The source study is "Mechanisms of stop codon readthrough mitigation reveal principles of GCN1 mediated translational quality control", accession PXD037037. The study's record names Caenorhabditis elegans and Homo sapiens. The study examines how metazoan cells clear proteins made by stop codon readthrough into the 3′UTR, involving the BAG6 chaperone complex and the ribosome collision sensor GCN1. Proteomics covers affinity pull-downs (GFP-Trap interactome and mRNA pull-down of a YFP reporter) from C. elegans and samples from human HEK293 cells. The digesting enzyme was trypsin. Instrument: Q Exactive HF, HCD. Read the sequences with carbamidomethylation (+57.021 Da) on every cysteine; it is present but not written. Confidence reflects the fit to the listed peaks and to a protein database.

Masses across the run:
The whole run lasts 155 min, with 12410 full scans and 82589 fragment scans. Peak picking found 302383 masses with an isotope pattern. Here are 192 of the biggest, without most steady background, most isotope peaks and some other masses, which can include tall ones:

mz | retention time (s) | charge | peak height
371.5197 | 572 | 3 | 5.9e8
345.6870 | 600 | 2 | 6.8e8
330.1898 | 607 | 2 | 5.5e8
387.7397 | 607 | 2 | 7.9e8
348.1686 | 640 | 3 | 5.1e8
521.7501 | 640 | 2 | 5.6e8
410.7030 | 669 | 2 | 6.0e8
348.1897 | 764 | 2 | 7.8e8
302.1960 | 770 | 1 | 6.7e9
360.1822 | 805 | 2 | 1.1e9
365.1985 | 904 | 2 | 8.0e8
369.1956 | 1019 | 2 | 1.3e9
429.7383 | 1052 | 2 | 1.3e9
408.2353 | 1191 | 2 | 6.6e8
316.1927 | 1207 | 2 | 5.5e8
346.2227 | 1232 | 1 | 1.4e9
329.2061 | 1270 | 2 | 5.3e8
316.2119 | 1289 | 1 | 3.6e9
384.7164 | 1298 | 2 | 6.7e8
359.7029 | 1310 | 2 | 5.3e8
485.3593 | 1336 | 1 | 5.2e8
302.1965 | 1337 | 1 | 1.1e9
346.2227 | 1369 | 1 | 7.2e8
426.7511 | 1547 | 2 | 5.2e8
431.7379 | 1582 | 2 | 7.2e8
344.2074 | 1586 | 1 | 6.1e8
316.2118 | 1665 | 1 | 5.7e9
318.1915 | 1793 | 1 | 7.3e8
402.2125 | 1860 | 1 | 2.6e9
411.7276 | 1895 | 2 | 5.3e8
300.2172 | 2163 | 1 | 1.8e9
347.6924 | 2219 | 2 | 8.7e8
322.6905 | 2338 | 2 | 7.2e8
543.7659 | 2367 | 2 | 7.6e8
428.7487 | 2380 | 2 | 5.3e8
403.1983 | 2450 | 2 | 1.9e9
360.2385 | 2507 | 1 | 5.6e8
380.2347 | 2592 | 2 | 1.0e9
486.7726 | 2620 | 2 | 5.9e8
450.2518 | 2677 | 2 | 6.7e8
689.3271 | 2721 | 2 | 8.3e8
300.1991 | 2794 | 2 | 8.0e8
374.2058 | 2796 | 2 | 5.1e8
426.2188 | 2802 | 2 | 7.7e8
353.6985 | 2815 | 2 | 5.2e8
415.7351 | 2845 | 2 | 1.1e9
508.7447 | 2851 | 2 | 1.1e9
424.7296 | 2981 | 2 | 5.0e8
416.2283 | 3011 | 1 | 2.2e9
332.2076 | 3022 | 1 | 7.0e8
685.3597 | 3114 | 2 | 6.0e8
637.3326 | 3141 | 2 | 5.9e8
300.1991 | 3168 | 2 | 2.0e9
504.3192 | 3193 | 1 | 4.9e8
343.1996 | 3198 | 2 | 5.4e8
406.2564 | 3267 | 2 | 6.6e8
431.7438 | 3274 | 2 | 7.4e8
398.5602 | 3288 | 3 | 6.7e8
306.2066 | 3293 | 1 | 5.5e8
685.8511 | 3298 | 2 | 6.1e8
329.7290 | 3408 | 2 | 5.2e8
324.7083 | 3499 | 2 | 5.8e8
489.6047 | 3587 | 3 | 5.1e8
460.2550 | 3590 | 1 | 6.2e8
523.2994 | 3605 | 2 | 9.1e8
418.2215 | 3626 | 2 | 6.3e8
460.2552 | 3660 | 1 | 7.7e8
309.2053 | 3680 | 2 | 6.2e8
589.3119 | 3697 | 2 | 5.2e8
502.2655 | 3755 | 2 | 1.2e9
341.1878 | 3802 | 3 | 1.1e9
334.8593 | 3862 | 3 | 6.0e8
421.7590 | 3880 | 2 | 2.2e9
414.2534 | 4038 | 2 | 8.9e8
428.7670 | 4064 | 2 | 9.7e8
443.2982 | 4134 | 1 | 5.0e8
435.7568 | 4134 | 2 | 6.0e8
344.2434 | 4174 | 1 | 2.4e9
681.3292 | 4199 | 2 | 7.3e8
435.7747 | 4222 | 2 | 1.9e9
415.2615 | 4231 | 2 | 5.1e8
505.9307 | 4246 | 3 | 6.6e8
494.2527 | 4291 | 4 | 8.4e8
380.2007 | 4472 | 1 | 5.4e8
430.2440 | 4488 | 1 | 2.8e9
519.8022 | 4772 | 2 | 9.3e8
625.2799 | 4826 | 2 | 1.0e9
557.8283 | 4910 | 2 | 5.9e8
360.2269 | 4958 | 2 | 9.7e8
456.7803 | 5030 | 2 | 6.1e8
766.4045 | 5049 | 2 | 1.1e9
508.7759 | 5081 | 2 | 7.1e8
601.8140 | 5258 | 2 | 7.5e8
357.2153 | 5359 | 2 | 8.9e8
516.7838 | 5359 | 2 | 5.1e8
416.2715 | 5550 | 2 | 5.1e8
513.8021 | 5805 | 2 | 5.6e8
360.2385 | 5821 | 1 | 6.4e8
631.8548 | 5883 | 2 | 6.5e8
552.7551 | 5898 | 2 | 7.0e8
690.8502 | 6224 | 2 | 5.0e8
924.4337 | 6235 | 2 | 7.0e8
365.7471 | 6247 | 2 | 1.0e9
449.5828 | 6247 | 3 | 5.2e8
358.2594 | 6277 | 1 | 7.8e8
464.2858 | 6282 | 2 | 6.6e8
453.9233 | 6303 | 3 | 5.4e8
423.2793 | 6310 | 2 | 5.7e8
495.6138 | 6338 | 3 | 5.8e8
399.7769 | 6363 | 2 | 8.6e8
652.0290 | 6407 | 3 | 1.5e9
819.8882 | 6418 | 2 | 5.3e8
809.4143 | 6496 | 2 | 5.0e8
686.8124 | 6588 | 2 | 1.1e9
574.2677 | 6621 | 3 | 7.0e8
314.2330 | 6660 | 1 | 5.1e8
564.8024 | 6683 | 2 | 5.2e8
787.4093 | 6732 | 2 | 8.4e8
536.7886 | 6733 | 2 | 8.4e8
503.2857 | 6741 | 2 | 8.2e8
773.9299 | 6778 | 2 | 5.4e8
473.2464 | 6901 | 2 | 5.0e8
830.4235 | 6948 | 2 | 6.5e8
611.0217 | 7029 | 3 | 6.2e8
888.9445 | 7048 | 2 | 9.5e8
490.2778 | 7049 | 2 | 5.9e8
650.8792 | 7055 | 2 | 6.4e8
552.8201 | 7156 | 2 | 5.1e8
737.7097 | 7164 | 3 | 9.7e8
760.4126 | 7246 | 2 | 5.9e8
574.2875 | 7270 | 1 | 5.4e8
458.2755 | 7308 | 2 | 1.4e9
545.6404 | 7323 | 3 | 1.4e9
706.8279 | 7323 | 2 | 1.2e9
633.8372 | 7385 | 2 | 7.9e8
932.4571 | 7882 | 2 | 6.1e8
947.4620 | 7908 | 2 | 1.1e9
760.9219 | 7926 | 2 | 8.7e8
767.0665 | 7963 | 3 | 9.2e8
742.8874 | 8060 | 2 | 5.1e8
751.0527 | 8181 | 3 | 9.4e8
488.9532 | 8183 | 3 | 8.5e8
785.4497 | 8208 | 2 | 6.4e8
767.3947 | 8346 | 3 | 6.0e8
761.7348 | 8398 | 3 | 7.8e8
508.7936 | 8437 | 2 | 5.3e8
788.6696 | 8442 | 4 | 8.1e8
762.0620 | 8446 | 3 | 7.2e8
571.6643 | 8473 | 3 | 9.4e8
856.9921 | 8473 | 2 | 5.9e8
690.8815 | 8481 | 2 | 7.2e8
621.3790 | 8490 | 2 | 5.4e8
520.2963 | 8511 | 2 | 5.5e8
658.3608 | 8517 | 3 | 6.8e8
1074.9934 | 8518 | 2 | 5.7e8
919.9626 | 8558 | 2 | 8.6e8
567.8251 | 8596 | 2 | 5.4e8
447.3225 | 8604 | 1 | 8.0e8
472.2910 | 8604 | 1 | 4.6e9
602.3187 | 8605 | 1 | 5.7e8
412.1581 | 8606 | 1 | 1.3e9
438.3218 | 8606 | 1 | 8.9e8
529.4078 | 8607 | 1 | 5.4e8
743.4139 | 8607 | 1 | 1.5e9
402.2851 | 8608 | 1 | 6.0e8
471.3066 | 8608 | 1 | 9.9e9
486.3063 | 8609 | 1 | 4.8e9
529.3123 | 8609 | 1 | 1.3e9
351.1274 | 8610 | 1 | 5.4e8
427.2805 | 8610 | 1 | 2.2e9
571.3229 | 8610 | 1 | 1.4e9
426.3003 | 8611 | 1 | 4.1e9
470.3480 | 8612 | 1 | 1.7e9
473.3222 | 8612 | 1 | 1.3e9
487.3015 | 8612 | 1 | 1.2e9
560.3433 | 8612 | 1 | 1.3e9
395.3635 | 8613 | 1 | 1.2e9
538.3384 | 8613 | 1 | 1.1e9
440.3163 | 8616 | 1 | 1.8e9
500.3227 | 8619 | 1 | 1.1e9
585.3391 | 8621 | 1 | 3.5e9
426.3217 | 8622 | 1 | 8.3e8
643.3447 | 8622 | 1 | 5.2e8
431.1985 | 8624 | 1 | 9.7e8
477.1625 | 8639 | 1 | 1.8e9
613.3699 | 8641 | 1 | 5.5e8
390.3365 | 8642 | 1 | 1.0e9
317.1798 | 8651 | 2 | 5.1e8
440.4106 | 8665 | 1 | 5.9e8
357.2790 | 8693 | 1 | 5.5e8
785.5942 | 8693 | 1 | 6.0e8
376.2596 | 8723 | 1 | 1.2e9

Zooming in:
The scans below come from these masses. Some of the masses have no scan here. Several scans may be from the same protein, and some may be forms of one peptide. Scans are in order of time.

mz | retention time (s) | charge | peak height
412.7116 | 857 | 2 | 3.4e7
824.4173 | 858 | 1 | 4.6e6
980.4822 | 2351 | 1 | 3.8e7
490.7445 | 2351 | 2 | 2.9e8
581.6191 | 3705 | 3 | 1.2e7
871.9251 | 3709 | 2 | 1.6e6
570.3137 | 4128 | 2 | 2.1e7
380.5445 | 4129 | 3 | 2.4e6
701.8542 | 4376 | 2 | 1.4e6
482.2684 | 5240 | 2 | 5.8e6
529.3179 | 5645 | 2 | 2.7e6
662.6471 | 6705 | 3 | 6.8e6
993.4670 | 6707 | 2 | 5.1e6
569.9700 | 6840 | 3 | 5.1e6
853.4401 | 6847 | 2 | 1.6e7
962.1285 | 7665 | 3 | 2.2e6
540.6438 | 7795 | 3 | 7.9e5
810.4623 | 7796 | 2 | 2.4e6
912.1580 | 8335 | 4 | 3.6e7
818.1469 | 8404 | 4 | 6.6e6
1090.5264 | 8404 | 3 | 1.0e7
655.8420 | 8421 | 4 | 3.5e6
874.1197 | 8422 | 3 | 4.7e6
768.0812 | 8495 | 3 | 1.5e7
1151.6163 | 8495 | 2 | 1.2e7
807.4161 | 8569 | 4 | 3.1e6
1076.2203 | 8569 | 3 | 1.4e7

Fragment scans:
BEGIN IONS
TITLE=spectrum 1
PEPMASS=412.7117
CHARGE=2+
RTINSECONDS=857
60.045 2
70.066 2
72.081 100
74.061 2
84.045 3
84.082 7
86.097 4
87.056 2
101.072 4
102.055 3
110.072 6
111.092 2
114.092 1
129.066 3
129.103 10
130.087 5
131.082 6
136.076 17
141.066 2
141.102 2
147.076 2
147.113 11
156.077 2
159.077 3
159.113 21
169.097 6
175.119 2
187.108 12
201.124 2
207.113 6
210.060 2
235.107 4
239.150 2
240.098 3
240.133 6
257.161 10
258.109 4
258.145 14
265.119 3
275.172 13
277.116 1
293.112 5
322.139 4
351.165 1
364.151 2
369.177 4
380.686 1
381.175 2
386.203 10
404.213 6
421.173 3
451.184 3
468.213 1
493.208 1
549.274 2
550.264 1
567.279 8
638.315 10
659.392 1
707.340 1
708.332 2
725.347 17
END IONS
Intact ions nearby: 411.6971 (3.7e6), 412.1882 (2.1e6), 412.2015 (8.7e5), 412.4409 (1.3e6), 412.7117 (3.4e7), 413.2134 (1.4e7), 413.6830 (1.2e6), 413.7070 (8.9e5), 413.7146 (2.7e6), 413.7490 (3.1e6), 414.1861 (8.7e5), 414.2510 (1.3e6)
Sequences that fit:
#1 VSAYEQK (0.99)
Source protein: Malate dehydrogenase, mitochondrial (mdh-2, O02640) (or a close relative)
Identified fragments: 72.081 immonium V, 159.113 a2, 136.076 immonium Y, 725.347 y6, 258.145 b3, 275.172 y2, 187.108 b2, 147.113 y1, 638.315 y5, 129.103 y1-H2O, 257.161 y2-H2O, 386.203 y3-H2O, 567.279 y4, 84.082 immonium K-NH3, 131.082 internal-SA-CO, 169.097 b2-H2O, 404.213 y3, 240.133 b3-H2O, 207.113 internal-AY-CO, 293.112 internal-YE, 130.087 y1-NH3, 322.139 internal-SAY, 235.107 internal-AY, 101.072 immonium Q, 258.109 internal-EQ, 159.077 internal-SA, 102.055 immonium E, 240.098 internal-EQ-H2O, 451.184 internal-SAYE, 421.173 internal-YEQ, 84.045 immonium E-H2O, 265.119 internal-YE-CO, 364.151 internal-AYE, 141.066 internal-SA-H2O, 60.045 immonium S, 707.340 y6-H2O

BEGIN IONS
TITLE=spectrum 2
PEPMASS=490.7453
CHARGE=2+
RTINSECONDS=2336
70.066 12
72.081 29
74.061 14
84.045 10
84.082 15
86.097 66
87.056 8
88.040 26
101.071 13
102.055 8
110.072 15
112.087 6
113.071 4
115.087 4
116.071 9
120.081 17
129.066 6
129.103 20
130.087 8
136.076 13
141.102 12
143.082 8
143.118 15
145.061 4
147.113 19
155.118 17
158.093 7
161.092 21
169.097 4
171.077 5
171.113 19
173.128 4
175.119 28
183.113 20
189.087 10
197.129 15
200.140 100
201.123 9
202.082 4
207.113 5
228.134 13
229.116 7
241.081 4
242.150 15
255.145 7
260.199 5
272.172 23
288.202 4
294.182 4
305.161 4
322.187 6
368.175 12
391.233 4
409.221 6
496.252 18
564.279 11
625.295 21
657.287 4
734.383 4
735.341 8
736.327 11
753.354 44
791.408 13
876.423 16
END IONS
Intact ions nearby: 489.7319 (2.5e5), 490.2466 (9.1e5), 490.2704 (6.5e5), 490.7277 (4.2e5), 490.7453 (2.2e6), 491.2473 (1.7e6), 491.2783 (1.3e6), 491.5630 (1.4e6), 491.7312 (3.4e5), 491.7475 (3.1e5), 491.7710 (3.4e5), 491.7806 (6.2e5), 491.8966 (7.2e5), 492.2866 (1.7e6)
Sequences that fit:
#1 NIQESSFR (0.99)
Source protein: Vitellogenin-6 (vit-6, P18948)
Identified fragments: 200.140 a2, 86.097 immonium L/I, 753.354 y6, 175.119 y1, 625.295 y5, 496.252 y4, 120.081 immonium F, 242.150 internal-IQ, 228.134 b2, 101.071 immonium Q, 368.175 y6-H2O^2, 736.327 y6-NH3, 84.045 immonium E-H2O, 735.341 y6-H2O, 87.056 a1, 102.055 immonium E, 158.093 y1-NH3, 409.221 y3, 112.087 immonium R-NH3, 322.187 y2, 305.161 y2-NH3

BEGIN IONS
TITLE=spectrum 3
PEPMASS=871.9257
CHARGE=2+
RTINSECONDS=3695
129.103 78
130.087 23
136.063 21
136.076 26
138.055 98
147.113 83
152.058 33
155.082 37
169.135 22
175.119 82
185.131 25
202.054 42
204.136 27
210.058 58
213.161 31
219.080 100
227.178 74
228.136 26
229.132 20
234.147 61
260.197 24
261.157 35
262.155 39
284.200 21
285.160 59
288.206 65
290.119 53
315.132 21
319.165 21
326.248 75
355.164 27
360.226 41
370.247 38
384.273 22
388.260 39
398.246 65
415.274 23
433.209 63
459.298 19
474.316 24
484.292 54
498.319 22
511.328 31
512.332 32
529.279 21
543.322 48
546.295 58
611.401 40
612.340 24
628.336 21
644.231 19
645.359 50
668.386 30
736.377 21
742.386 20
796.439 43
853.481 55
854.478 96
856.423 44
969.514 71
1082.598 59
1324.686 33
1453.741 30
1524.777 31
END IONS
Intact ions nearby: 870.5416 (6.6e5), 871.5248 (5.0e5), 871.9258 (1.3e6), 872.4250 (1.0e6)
Sequences that fit:
#1 AM[Oxidation]AENQLINEEHISK (0.99)
Source protein: Apoptosis-linked gene 2-interacting protein X 1 (alx-1, P34552)
Identified fragments: 219.080 b2, 147.113 y1, 129.103 y1-H2O, 969.514 y8, 234.147 y2, 1082.598 y9, 484.292 y4, 290.119 b3, 856.423 y7, 155.082 b2-CH4SO, 1324.686 y11, 1524.777 y13, 1453.741 y12, 355.164 b4-CH4SO, 130.087 y1-NH3, 315.132 internal-AEN, 742.386 y6, 644.231 b6-NH3

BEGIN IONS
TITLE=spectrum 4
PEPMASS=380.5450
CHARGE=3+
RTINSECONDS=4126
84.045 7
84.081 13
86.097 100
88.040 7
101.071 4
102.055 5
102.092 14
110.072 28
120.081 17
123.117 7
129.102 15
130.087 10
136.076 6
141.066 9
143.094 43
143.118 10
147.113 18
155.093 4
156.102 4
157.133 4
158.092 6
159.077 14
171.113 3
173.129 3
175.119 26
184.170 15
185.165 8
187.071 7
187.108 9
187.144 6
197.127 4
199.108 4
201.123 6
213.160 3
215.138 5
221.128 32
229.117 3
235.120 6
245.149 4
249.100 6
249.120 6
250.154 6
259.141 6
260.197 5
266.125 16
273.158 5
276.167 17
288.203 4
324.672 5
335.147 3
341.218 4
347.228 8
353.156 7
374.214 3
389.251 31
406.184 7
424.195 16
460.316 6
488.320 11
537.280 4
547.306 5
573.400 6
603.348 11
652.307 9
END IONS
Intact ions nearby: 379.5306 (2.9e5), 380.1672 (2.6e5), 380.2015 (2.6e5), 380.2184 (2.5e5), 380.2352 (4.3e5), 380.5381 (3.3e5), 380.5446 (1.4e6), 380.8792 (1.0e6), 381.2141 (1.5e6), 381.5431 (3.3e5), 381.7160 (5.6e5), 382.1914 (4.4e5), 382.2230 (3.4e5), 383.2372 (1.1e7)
Sequences that fit:
#1 HQSALDVLTR (0.99)
Source protein: Apoptosis-linked gene 2-interacting protein X 1 (alx-1, P34552)
Identified fragments: 86.097 immonium L/I, 389.251 y3, 110.072 immonium H, 175.119 y1, 276.167 y2, 424.195 b4, 266.125 b2, 159.077 internal-SA, 603.348 y5, 488.320 y4, 652.307 b6, 141.066 internal-SA-H2O, 185.165 internal-VL-CO, 353.156 b3, 88.040 immonium D, 84.045 immonium Q-NH3, 406.184 b4-H2O, 259.141 y2-NH3, 187.144 internal-LT-CO, 249.100 b2-NH3, 201.123 internal-LD-CO, 158.092 y1-NH3, 215.138 internal-LT, 101.071 immonium Q, 537.280 b5, 197.127 internal-LT-H2O, 229.117 internal-LD, 213.160 internal-VL, 335.147 b3-H2O

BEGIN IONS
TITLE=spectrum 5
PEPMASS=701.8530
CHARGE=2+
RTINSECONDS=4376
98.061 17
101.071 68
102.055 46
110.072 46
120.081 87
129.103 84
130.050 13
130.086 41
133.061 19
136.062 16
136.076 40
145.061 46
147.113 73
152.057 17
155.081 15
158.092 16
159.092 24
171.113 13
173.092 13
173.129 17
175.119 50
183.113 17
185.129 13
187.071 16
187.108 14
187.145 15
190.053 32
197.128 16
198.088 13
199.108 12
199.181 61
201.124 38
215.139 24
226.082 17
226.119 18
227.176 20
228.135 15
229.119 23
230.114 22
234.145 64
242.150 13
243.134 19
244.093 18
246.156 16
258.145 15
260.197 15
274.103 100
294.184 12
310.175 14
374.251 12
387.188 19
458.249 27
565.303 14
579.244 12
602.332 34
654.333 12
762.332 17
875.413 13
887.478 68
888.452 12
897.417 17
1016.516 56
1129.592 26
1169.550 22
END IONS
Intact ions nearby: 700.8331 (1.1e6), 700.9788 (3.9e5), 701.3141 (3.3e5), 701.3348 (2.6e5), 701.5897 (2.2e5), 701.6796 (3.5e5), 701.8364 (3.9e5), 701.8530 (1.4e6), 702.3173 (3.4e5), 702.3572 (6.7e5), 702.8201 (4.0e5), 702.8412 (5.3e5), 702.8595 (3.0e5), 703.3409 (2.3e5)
Sequences that fit:
#1 SGELEWVRPDSK (0.99)
Source protein: Probable S-adenosylmethionine synthase 4 (sams-4, P50306) (or a close relative)
Identified fragments: 274.103 b3, 129.103 y1-H2O, 147.113 y1, 887.478 y7, 234.145 y2, 1016.516 y8, 145.061 b2, 102.055 immonium E, 130.086 y1-NH3, 602.332 y5, 1129.592 y9, 159.092 immonium W, 1169.550 b10, 387.188 b4, 565.303 y9^2

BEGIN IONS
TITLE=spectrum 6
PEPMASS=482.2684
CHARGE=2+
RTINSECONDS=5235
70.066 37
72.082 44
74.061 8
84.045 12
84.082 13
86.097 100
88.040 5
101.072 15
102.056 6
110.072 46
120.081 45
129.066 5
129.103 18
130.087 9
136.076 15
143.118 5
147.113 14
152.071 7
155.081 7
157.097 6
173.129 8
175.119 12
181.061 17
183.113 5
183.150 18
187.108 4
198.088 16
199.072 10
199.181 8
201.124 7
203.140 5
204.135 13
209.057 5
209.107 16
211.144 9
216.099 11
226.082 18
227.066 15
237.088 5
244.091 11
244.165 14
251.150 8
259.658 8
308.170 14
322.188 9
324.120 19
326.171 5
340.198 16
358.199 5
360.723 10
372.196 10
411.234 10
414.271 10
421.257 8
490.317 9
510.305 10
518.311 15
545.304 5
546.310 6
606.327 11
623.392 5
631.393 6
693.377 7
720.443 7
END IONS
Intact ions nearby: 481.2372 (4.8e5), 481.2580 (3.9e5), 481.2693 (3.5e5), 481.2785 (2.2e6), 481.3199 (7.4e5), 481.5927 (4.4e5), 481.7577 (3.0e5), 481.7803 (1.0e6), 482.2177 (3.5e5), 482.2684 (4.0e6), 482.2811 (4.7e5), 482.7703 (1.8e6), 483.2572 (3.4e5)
Sequences that fit:
#1 QDPLVAHLA (0.99)
Source protein: Malate dehydrogenase, mitochondrial (mdh-2, O02640)
Identified fragments: 86.097 immonium L/I, 110.072 immonium H, 72.082 immonium V, 70.066 immonium P, 324.120 b3-NH3, 226.082 b2-H2O, 183.150 internal-PL-CO, 340.198 y3, 518.311 internal-PLVAH, 227.066 b2-NH3, 101.072 a1, 308.170 internal-VAH, 84.045 immonium Q-NH3, 216.099 a2, 244.091 b2, 606.327 b6-H2O, 372.196 b7-H2O^2, 360.723 y7^2, 411.234 y4, 510.305 y5, 322.188 y3-H2O, 211.144 internal-PL, 251.150 internal-HL, 421.257 internal-LVAH, 720.443 y7, 631.393 internal-PLVAHL, 326.171 internal-DPL, 88.040 immonium D, 623.392 y6, 203.140 y2

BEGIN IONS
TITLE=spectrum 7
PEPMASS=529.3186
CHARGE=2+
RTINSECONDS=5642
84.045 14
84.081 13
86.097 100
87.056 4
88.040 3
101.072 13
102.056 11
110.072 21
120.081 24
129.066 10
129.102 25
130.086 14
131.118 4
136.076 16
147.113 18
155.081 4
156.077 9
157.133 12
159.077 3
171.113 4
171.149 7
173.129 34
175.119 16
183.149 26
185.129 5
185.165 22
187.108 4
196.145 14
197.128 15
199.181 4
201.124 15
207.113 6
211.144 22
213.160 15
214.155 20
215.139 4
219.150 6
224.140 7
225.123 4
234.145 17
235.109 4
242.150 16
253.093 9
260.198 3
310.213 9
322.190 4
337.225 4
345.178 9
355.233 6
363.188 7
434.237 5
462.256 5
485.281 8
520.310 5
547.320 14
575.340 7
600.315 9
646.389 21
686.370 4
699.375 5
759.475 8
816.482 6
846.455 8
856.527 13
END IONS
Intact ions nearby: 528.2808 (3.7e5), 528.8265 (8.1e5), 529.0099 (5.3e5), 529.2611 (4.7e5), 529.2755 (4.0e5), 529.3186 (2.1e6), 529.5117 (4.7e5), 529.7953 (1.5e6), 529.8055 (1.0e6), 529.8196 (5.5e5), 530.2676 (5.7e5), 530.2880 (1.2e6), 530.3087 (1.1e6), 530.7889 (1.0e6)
Sequences that fit:
#1 QILQLVESK (0.99)
Source protein: Nanos-type domain-containing protein (nos-3, A0A7R9XMZ3)
Identified fragments: 86.097 immonium L/I, 129.102 y1-H2O, 214.155 a2, 147.113 y1, 234.145 y2, 242.150 b2, 130.086 y1-NH3, 84.045 immonium E-H2O, 84.081 immonium K-NH3, 101.072 a1, 102.056 immonium E, 345.178 y3-H2O, 575.340 y5, 224.140 b2-H2O, 363.188 y3, 355.233 b3, 816.482 y7, 462.256 y4, 520.310 precursor-H2O^2, 337.225 b3-H2O, 686.370 y6-NH3, 225.123 b2-NH3

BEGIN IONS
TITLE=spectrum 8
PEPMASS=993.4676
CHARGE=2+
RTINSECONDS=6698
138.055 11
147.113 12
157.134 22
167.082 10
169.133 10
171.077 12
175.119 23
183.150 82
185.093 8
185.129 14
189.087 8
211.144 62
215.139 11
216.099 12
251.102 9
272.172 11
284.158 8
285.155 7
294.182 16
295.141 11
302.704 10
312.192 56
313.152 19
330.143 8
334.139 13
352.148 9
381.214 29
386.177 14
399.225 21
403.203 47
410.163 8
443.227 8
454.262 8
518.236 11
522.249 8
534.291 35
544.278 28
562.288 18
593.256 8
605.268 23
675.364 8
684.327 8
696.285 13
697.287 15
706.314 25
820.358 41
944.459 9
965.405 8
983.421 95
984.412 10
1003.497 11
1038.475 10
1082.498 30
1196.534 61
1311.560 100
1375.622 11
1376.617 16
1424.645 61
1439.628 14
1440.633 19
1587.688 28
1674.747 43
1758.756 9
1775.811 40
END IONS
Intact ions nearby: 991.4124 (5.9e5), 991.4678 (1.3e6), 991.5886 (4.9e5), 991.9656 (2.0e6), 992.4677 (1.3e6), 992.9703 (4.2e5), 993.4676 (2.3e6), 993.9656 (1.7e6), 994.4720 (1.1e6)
Sequences that fit:
#1 PLTSYIDNVYNTSDNNR (0.99)
Source protein: Apoptosis-linked gene 2-interacting protein X 1 (alx-1, P34552)
Identified fragments: 1311.560 y11, 983.421 y8, 183.150 a2, 211.144 b2, 1424.645 y12, 1196.534 y10, 312.192 b3, 403.203 y3, 1674.747 y14, 820.358 y7, 1775.811 y15, 534.291 a5, 1082.498 y9, 381.214 b4-H2O, 544.278 b5-H2O, 1587.688 y13, 706.314 y6, 175.119 y1, 605.268 y5, 399.225 b4, 562.288 b5, 294.182 b3-H2O, 386.177 y3-NH3, 171.077 internal-TS-H2O, 216.099 internal-NT, 518.236 y4, 215.139 internal-LT, 1003.497 b9, 251.102 internal-SY, 1758.756 y15-NH3, 675.364 b6, 965.405 y8-H2O, 189.087 internal-TS

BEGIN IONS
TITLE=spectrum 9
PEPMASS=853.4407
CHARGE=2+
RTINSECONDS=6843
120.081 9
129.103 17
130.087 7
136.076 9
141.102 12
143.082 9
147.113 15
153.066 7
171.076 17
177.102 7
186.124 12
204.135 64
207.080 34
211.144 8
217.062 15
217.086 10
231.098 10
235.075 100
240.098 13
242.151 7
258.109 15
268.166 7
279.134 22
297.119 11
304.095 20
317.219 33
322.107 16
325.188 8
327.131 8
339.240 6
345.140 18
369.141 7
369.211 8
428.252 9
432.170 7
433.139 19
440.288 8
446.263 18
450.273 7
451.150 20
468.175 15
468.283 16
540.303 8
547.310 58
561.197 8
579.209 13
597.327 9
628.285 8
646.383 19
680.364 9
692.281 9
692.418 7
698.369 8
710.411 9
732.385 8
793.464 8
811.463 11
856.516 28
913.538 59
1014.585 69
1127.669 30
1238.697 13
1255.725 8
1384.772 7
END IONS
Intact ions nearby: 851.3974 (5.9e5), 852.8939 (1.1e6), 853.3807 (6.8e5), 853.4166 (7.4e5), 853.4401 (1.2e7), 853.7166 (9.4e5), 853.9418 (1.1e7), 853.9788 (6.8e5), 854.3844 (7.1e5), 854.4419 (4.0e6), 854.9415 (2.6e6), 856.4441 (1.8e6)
Sequences that fit:
#1 M[Oxidation]SSEQLTGPLVTEIGK (0.99)
Source protein: Apoptosis-linked gene 2-interacting protein X 1 (alx-1, P34552)
Identified fragments: 235.075 b2, 1014.585 y10, 204.135 y2, 913.538 y9, 547.310 y5, 207.080 a2, 317.219 y3, 1127.669 y11, 856.516 y8, 451.150 b4, 304.095 b3-H2O, 433.139 b4-H2O, 646.383 y6, 446.263 y4, 345.140 internal-SEQ, 129.103 y1-H2O, 171.076 b2-CH4SO, 322.107 b3, 258.109 b3-CH4SO, 217.062 b2-H2O, 147.113 y1, 579.209 b5, 1238.697 y12-NH3, 186.124 y2-H2O, 231.098 internal-TE, 428.252 y4-H2O, 1255.725 y12, 540.303 internal-PLVTE, 327.131 internal-SEQ-H2O, 369.211 internal-LTGP, 561.197 b5-H2O, 211.144 internal-PL, 432.170 internal-SSEQ, 242.151 internal-QL, 130.087 y1-NH3, 1384.772 y13, 268.166 internal-GPL

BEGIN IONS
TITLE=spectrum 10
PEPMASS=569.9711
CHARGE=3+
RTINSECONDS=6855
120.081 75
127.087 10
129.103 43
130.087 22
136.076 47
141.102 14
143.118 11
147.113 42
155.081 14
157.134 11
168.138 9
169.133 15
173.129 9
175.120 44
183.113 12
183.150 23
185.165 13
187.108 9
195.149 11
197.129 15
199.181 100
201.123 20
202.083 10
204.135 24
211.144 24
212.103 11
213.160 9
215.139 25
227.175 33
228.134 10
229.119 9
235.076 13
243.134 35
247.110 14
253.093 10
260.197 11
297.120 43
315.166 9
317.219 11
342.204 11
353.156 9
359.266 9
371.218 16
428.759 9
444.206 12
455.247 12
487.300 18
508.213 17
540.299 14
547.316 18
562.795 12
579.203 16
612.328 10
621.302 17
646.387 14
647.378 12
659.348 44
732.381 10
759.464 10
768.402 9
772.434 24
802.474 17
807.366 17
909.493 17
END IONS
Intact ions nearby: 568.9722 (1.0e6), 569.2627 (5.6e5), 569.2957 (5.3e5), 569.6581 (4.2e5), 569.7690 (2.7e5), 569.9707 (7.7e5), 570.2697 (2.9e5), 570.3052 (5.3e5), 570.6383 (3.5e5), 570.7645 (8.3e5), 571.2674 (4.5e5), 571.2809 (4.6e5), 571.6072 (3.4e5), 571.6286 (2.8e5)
Sequences that fit:
#1 M[Oxidation]SSEQLTGPLVTEIGK as its M+2 isotope (0.90)
Source protein: Apoptosis-linked gene 2-interacting protein X 1 (alx-1, P34552)
Identified fragments: 129.103 y1-H2O, 147.113 y1, 204.135 y2, 130.087 y1-NH3, 547.316 y5, 579.203 b5, 646.387 y6, 235.076 b2, 317.219 y3, 759.464 y7, 428.759 y8^2, 187.108 y2-NH3

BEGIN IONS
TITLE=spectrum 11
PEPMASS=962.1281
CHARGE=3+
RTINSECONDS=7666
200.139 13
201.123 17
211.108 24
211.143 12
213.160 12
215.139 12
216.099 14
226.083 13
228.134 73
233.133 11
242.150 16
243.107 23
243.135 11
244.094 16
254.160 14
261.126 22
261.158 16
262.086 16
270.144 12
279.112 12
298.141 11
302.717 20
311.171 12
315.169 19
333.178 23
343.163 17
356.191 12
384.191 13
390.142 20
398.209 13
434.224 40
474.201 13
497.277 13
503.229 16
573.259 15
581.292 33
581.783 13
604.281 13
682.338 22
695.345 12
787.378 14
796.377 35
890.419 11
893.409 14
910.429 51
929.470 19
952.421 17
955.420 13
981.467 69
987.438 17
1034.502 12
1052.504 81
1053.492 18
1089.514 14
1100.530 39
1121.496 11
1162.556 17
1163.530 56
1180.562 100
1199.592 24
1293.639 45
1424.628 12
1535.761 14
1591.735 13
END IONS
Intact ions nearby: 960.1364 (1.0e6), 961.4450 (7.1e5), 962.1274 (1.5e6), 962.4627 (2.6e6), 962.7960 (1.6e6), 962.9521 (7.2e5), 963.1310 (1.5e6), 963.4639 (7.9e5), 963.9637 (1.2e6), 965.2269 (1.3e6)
Sequences that fit:
#1 VQSSLDTQETLM[Oxidation]NQIQAANNTFTGEK (0.99)
Source protein: Apoptosis-linked gene 2-interacting protein X 1 (alx-1, P34552)
Identified fragments: 1180.562 y11, 1052.504 y10, 228.134 b2, 981.467 y9, 1163.530 y11-NH3, 910.429 y8, 1293.639 y12, 434.224 y4, 796.377 y7, 581.292 y5, 211.108 b2-NH3, 333.178 y3, 243.107 internal-NQ, 682.338 y6, 261.126 internal-LM[Oxidation], 390.142 internal-M[Oxidation]NQ, 315.169 b3, 1162.556 y11-H2O, 201.123 internal-SL, 262.086 internal-M[Oxidation]N, 242.150 internal-QI, 503.229 internal-LM[Oxidation]NQ, 1089.514 b10, 893.409 y8-NH3, 216.099 internal-QS, 1535.761 y14, 581.783 y11-H2O^2, 497.277 b5-H2O, 200.139 a2, 384.191 b4-H2O, 1591.735 b14, 1034.502 y10-H2O, 215.139 internal-TL, 356.191 internal-NQI, 298.141 b3-NH3, 233.133 internal-LM[Oxidation]-CO

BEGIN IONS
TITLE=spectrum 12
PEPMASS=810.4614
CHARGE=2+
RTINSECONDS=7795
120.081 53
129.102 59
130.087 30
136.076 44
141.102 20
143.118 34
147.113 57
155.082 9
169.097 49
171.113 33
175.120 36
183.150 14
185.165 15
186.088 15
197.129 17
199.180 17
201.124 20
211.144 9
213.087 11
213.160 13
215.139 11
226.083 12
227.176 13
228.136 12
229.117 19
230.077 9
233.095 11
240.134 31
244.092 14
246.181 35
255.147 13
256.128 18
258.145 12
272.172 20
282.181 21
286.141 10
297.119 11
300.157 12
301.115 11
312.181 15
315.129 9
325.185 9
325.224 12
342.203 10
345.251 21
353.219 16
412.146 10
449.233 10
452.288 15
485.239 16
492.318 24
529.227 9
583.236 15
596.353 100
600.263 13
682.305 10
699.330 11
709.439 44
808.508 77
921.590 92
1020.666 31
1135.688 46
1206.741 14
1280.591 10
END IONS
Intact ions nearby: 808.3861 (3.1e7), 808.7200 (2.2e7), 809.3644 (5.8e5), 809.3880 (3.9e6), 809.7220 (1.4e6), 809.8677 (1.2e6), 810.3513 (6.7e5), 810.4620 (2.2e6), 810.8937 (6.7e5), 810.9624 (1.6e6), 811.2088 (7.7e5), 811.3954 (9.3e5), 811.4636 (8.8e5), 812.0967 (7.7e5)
Sequences that fit:
#1 AVENADVIVIPAGVPR (0.99)
Source protein: Malate dehydrogenase, mitochondrial (mdh-2, O02640)
Identified fragments: 596.353 y6, 921.590 y9, 808.508 y8, 169.097 internal-PA, 1135.688 y11, 709.439 y7, 175.120 y1, 143.118 a2, 171.113 b2, 1020.666 y10, 282.181 internal-IPA, 272.172 y2, 141.102 internal-PA-CO, 201.124 internal-VE-CO, 229.117 internal-VE, 197.129 internal-VP, 485.239 b5, 583.236 b6-NH3, 186.088 internal-NA, 185.165 internal-VI-CO, 183.150 internal-IP-CO, 244.092 internal-EN, 1206.741 y12, 213.160 internal-VI, 600.263 b6, 255.147 y2-NH3, 226.083 internal-EN-H2O, 228.136 internal-AGV, 300.157 b3, 301.115 internal-NAD, 699.330 b7, 297.119 internal-ENA-H2O, 682.305 b7-NH3, 286.141 internal-ADV, 211.144 internal-IP, 315.129 internal-ENA

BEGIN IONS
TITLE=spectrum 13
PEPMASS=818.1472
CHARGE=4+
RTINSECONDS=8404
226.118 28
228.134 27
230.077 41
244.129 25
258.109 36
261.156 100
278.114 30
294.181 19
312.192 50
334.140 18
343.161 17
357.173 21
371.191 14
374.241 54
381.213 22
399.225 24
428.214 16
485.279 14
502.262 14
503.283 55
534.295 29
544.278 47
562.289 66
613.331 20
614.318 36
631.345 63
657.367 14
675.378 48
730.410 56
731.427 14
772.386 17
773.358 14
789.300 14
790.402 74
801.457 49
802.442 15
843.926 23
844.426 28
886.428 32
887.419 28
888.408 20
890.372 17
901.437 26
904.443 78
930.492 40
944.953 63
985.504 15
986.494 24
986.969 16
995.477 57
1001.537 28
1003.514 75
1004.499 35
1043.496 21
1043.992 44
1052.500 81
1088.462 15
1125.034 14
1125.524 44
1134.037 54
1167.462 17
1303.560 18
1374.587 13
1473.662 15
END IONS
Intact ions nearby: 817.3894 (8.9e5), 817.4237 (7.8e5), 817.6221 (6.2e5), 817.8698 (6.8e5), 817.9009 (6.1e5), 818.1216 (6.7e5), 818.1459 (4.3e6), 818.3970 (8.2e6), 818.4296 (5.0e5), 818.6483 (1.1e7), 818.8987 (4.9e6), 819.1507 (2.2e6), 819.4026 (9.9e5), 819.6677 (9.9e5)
Compared with scan 8, the neutral mass is about 1283.64 Da heavier. Shared peaks include scan 8's b3, b4, b5, b6 and b9.
Sequences that fit:
#1 PLTSYIDNVYNTSDNNRSDVAEAVQELNK (0.99)
Source protein: Apoptosis-linked gene 2-interacting protein X 1 (alx-1, P34552)
Identified fragments: 261.156 y2, 1052.500 y19^2, 904.443 b8, 1003.514 b9, 790.402 b7, 562.289 b5, 631.345 y5, 944.953 y17^2, 995.477 y18^2, 730.410 y6, 503.283 y4, 374.241 y3, 1134.037 y20^2, 312.192 b3, 801.457 y7, 675.378 b6, 544.278 b5-H2O, 1125.524 y20-NH3^2, 1043.992 y19-NH3^2, 230.077 internal-DN, 930.492 y8, 258.109 internal-QE, 614.318 y5-NH3, 886.428 b8-H2O, 278.114 internal-YN, 534.295 a5, 1001.537 y9, 887.419 b8-NH3, 844.426 y15^2 isotope, 228.134 internal-VQ, 901.437 y16^2, 244.129 y2-NH3, 399.225 b4, 986.494 b9-NH3, 843.926 y15^2, 381.213 b4-H2O, 1043.496 y19-H2O^2, 613.331 y5-H2O, 294.181 b3-H2O, 343.161 internal-IDN, 772.386 b7-H2O, 428.214 internal-EAVQ, 986.969 y18-NH3^2, 985.504 b9-H2O, 371.191 internal-QEL, 657.367 b6-H2O, 1125.034 y20-H2O^2, 485.279 y4-H2O

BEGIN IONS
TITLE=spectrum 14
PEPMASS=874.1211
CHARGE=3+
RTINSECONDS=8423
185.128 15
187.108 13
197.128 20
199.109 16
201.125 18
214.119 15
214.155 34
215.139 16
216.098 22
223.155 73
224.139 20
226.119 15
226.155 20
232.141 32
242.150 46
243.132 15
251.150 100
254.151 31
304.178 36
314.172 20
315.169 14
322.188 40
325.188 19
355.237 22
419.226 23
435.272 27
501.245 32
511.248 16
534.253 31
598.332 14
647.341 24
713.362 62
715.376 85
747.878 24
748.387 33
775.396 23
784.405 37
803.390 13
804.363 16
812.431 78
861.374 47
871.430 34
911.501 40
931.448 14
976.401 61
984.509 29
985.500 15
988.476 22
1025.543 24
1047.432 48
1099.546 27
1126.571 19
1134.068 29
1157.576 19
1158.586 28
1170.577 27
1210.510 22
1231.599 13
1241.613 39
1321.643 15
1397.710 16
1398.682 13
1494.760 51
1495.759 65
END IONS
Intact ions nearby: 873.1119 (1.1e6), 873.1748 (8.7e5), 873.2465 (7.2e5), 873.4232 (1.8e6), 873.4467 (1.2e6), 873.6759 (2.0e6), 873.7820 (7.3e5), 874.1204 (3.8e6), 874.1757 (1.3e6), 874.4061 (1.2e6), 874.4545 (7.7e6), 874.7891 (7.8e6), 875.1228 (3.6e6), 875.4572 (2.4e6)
Sequences that fit:
#1 HLALYDVVNTPGVAADLSHIDSNAK (0.99)
Source protein: Malate dehydrogenase, mitochondrial (mdh-2, O02640)
Identified fragments: 251.150 b2, 812.431 b7, 223.155 a2, 1495.759 y15 isotope, 713.362 b6, 1494.760 y15, 242.150 internal-VAA, 911.501 b8, 322.188 b3, 1241.613 y12, 304.178 b3-H2O, 871.430 y8, 748.387 y15^2 isotope, 534.253 y5, 254.151 internal-PGV, 984.509 y9, 1099.546 y10, 435.272 b4, 1170.577 y11, 1025.543 b9, 647.341 y6, 747.878 y15^2, 419.226 y4, 216.098 internal-NT, 314.172 internal-DVV, 325.188 internal-PGVA, 201.125 y2-NH3, 511.248 internal-PGVAAD, 1397.710 y14, 199.109 internal-TP, 185.128 internal-LA, 214.119 internal-VN, 315.169 y3-NH3, 598.332 b5

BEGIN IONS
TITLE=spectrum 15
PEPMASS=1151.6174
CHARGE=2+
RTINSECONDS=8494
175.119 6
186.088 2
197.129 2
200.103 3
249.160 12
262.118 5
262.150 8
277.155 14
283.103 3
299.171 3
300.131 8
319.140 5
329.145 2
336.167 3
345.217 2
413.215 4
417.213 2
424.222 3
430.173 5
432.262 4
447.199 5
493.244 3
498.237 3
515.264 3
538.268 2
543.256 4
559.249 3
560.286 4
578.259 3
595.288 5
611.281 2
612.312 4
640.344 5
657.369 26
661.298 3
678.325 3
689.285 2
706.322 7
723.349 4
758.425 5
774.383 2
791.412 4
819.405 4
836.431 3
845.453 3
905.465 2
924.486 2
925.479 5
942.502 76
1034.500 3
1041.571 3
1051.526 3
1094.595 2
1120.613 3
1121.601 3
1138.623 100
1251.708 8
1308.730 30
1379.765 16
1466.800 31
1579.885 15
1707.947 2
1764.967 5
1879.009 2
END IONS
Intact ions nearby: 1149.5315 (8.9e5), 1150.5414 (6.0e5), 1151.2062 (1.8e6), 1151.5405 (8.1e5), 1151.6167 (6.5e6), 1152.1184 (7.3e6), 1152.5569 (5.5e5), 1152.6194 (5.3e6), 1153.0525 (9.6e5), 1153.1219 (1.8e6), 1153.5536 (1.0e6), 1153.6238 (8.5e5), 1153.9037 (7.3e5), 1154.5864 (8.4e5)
Sequences that fit:
#1 YLFNGQLSAGLPVPSTPQGISR (0.99)
Source protein: Vitellogenin-6 (vit-6, P18948)
Identified fragments: 1138.623 y11, 942.502 y9, 1466.800 y15, 1308.730 y13, 657.369 y6, 1379.765 y14, 1579.885 y16, 277.155 b2, 249.160 a2, 1251.708 y12, 262.150 y2, 300.131 internal-NGQ, 706.322 b6-NH3, 175.119 y1, 925.479 y9-NH3, 262.118 internal-FN, 1764.967 y18, 319.140 internal-FNG, 640.344 y6-NH3, 447.199 internal-FNGQ, 595.288 b5, 432.262 y4, 819.405 b7-NH3, 723.349 b6, 413.215 internal-NGQL, 578.259 b5-NH3, 1041.571 y10, 836.431 b7, 1121.601 y11-NH3, 845.453 y8, 1120.613 y11-H2O, 1034.500 b10-NH3, 424.222 b3, 1051.526 b10, 299.171 internal-GQL, 924.486 y9-H2O, 1879.009 y19, 538.268 b4, 186.088 internal-GQ, 1707.947 y17, 197.129 internal-PV

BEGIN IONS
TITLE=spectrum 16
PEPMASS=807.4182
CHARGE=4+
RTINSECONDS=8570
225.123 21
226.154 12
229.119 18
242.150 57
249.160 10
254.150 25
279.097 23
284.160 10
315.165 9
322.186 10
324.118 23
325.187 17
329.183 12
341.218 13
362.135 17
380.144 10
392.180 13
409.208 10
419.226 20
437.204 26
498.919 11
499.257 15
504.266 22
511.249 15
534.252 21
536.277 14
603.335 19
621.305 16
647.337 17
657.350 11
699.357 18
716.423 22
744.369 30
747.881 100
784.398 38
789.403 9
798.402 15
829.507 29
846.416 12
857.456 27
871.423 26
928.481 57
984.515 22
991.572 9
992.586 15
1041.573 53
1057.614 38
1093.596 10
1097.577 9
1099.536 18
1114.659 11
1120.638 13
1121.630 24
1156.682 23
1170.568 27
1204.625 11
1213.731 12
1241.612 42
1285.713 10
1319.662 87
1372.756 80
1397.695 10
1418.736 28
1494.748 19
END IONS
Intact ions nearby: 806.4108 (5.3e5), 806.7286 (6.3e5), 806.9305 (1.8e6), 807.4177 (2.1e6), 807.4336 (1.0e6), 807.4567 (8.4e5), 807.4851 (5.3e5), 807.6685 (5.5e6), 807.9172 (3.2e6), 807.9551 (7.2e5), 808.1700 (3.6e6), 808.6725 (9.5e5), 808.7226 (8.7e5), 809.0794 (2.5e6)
Relative to scan 14, this peptide measures about 606.30 Da heavier. The peaks in common include that scan's y8, y9, y10, y11, y12, y14, y15 and y15^2. Moved by the same mass: that scan's b2 to 857.456 (b8 here), b3 to 928.481 (b9 here), b4 to 1041.573 (b10 here), b5 to 1204.625 (b11 here), b6 to 1319.662 (b12 here).
Sequences that fit:
#1 [Gln->pyro-Glu]-QDPLVAHLALYDVVNTPGVAADLSHIDSNAK (0.99)
Source protein: Malate dehydrogenase, mitochondrial (mdh-2, O02640)
Identified fragments: 747.881 y15^2, 1319.662 b12, 928.481 b9, 1041.573 b10, 1241.612 y12, 784.398 y7, 744.369 b7, 1418.736 b13, 857.456 b8, 1170.568 y11, 437.204 b4, 871.423 y8, 254.150 internal-PGV, 279.097 internal-YD, 324.118 b3, 984.515 y9, 534.252 y5, 419.226 y4, 1494.748 y15, 699.357 y14^2, 1099.536 y10, 229.119 internal-DL, 647.337 y6, 325.187 internal-PGVA, 621.305 y12^2, 499.257 y15^3 isotope, 798.402 y16^2, 511.249 internal-PGVAAD, 536.277 b5, 392.180 internal-LYD, 846.416 y17-H2O^2, 498.919 y15^3, 1204.625 b11, 1397.695 y14, 409.208 a4, 322.186 internal-AHL, 789.403 y16-H2O^2, 315.165 y3-NH3
Likely interfering peptide: LQSEVEVLIVDLEK, 2+, precursor 807.46. Ions: 242.150 b2, 329.183 b3, 504.266 y4, 603.335 y5, 716.423 y6, 829.507 y7, 1057.614 y9, 1156.682 y10, 1372.756 y12

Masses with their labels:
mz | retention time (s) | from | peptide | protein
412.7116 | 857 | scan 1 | VSAYEQK | mdh-2 (or a close relative)
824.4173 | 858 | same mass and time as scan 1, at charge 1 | VSAYEQK | mdh-2 (or a close relative)
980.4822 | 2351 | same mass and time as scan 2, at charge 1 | NIQESSFR | vit-6
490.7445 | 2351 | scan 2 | NIQESSFR | vit-6
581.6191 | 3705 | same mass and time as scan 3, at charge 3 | AM[Oxidation]AENQLINEEHISK | alx-1
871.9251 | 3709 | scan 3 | AM[Oxidation]AENQLINEEHISK | alx-1
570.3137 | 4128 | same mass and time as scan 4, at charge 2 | HQSALDVLTR | alx-1
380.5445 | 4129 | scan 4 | HQSALDVLTR | alx-1
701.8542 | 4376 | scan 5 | SGELEWVRPDSK | sams-4 (or a close relative)
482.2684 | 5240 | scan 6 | QDPLVAHLA | mdh-2
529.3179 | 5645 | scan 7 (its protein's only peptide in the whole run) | QILQLVESK | nos-3 (rests on one peptide)
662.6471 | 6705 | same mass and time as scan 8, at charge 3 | PLTSYIDNVYNTSDNNR | alx-1
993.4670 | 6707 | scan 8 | PLTSYIDNVYNTSDNNR | alx-1
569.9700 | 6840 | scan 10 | M[Oxidation]SSEQLTGPLVTEIGK as its M+2 isotope | alx-1
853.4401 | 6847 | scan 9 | M[Oxidation]SSEQLTGPLVTEIGK | alx-1
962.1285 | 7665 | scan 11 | VQSSLDTQETLM[Oxidation]NQIQAANNTFTGEK | alx-1
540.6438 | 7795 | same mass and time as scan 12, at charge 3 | AVENADVIVIPAGVPR | mdh-2
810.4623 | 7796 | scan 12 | AVENADVIVIPAGVPR | mdh-2
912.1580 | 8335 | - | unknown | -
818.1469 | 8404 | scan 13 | PLTSYIDNVYNTSDNNRSDVAEAVQELNK | alx-1
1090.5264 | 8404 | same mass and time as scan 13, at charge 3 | PLTSYIDNVYNTSDNNRSDVAEAVQELNK | alx-1
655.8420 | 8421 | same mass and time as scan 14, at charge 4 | HLALYDVVNTPGVAADLSHIDSNAK | mdh-2
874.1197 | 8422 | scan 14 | HLALYDVVNTPGVAADLSHIDSNAK | mdh-2
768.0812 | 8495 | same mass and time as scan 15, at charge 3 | YLFNGQLSAGLPVPSTPQGISR | vit-6
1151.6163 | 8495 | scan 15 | YLFNGQLSAGLPVPSTPQGISR | vit-6
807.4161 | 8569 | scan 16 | [Gln->pyro-Glu]-QDPLVAHLALYDVVNTPGVAADLSHIDSNAK | mdh-2
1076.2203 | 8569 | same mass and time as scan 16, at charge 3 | [Gln->pyro-Glu]-QDPLVAHLALYDVVNTPGVAADLSHIDSNAK | mdh-2

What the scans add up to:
- Scans 1, 6, 12, 14 and 16: 5 peptides of Malate dehydrogenase, mitochondrial (mdh-2, O02640). These scans cover residues 50-80, 93-108 and 312-318 of its 341 residues. 1 of the peptides could also come from a close relative.
- Scans 2 and 15: 2 peptides of Vitellogenin-6 (vit-6, P18948). These scans cover residues 28-35 and 42-63 of its 1651 residues.
- Scans 3, 4, 8, 9, 10, 11 and 13: 6 peptides of Apoptosis-linked gene 2-interacting protein X 1 (alx-1, P34552). These scans cover residues 22-50, 63-72, 486-501, 593-607 and 621-646 of its 882 residues.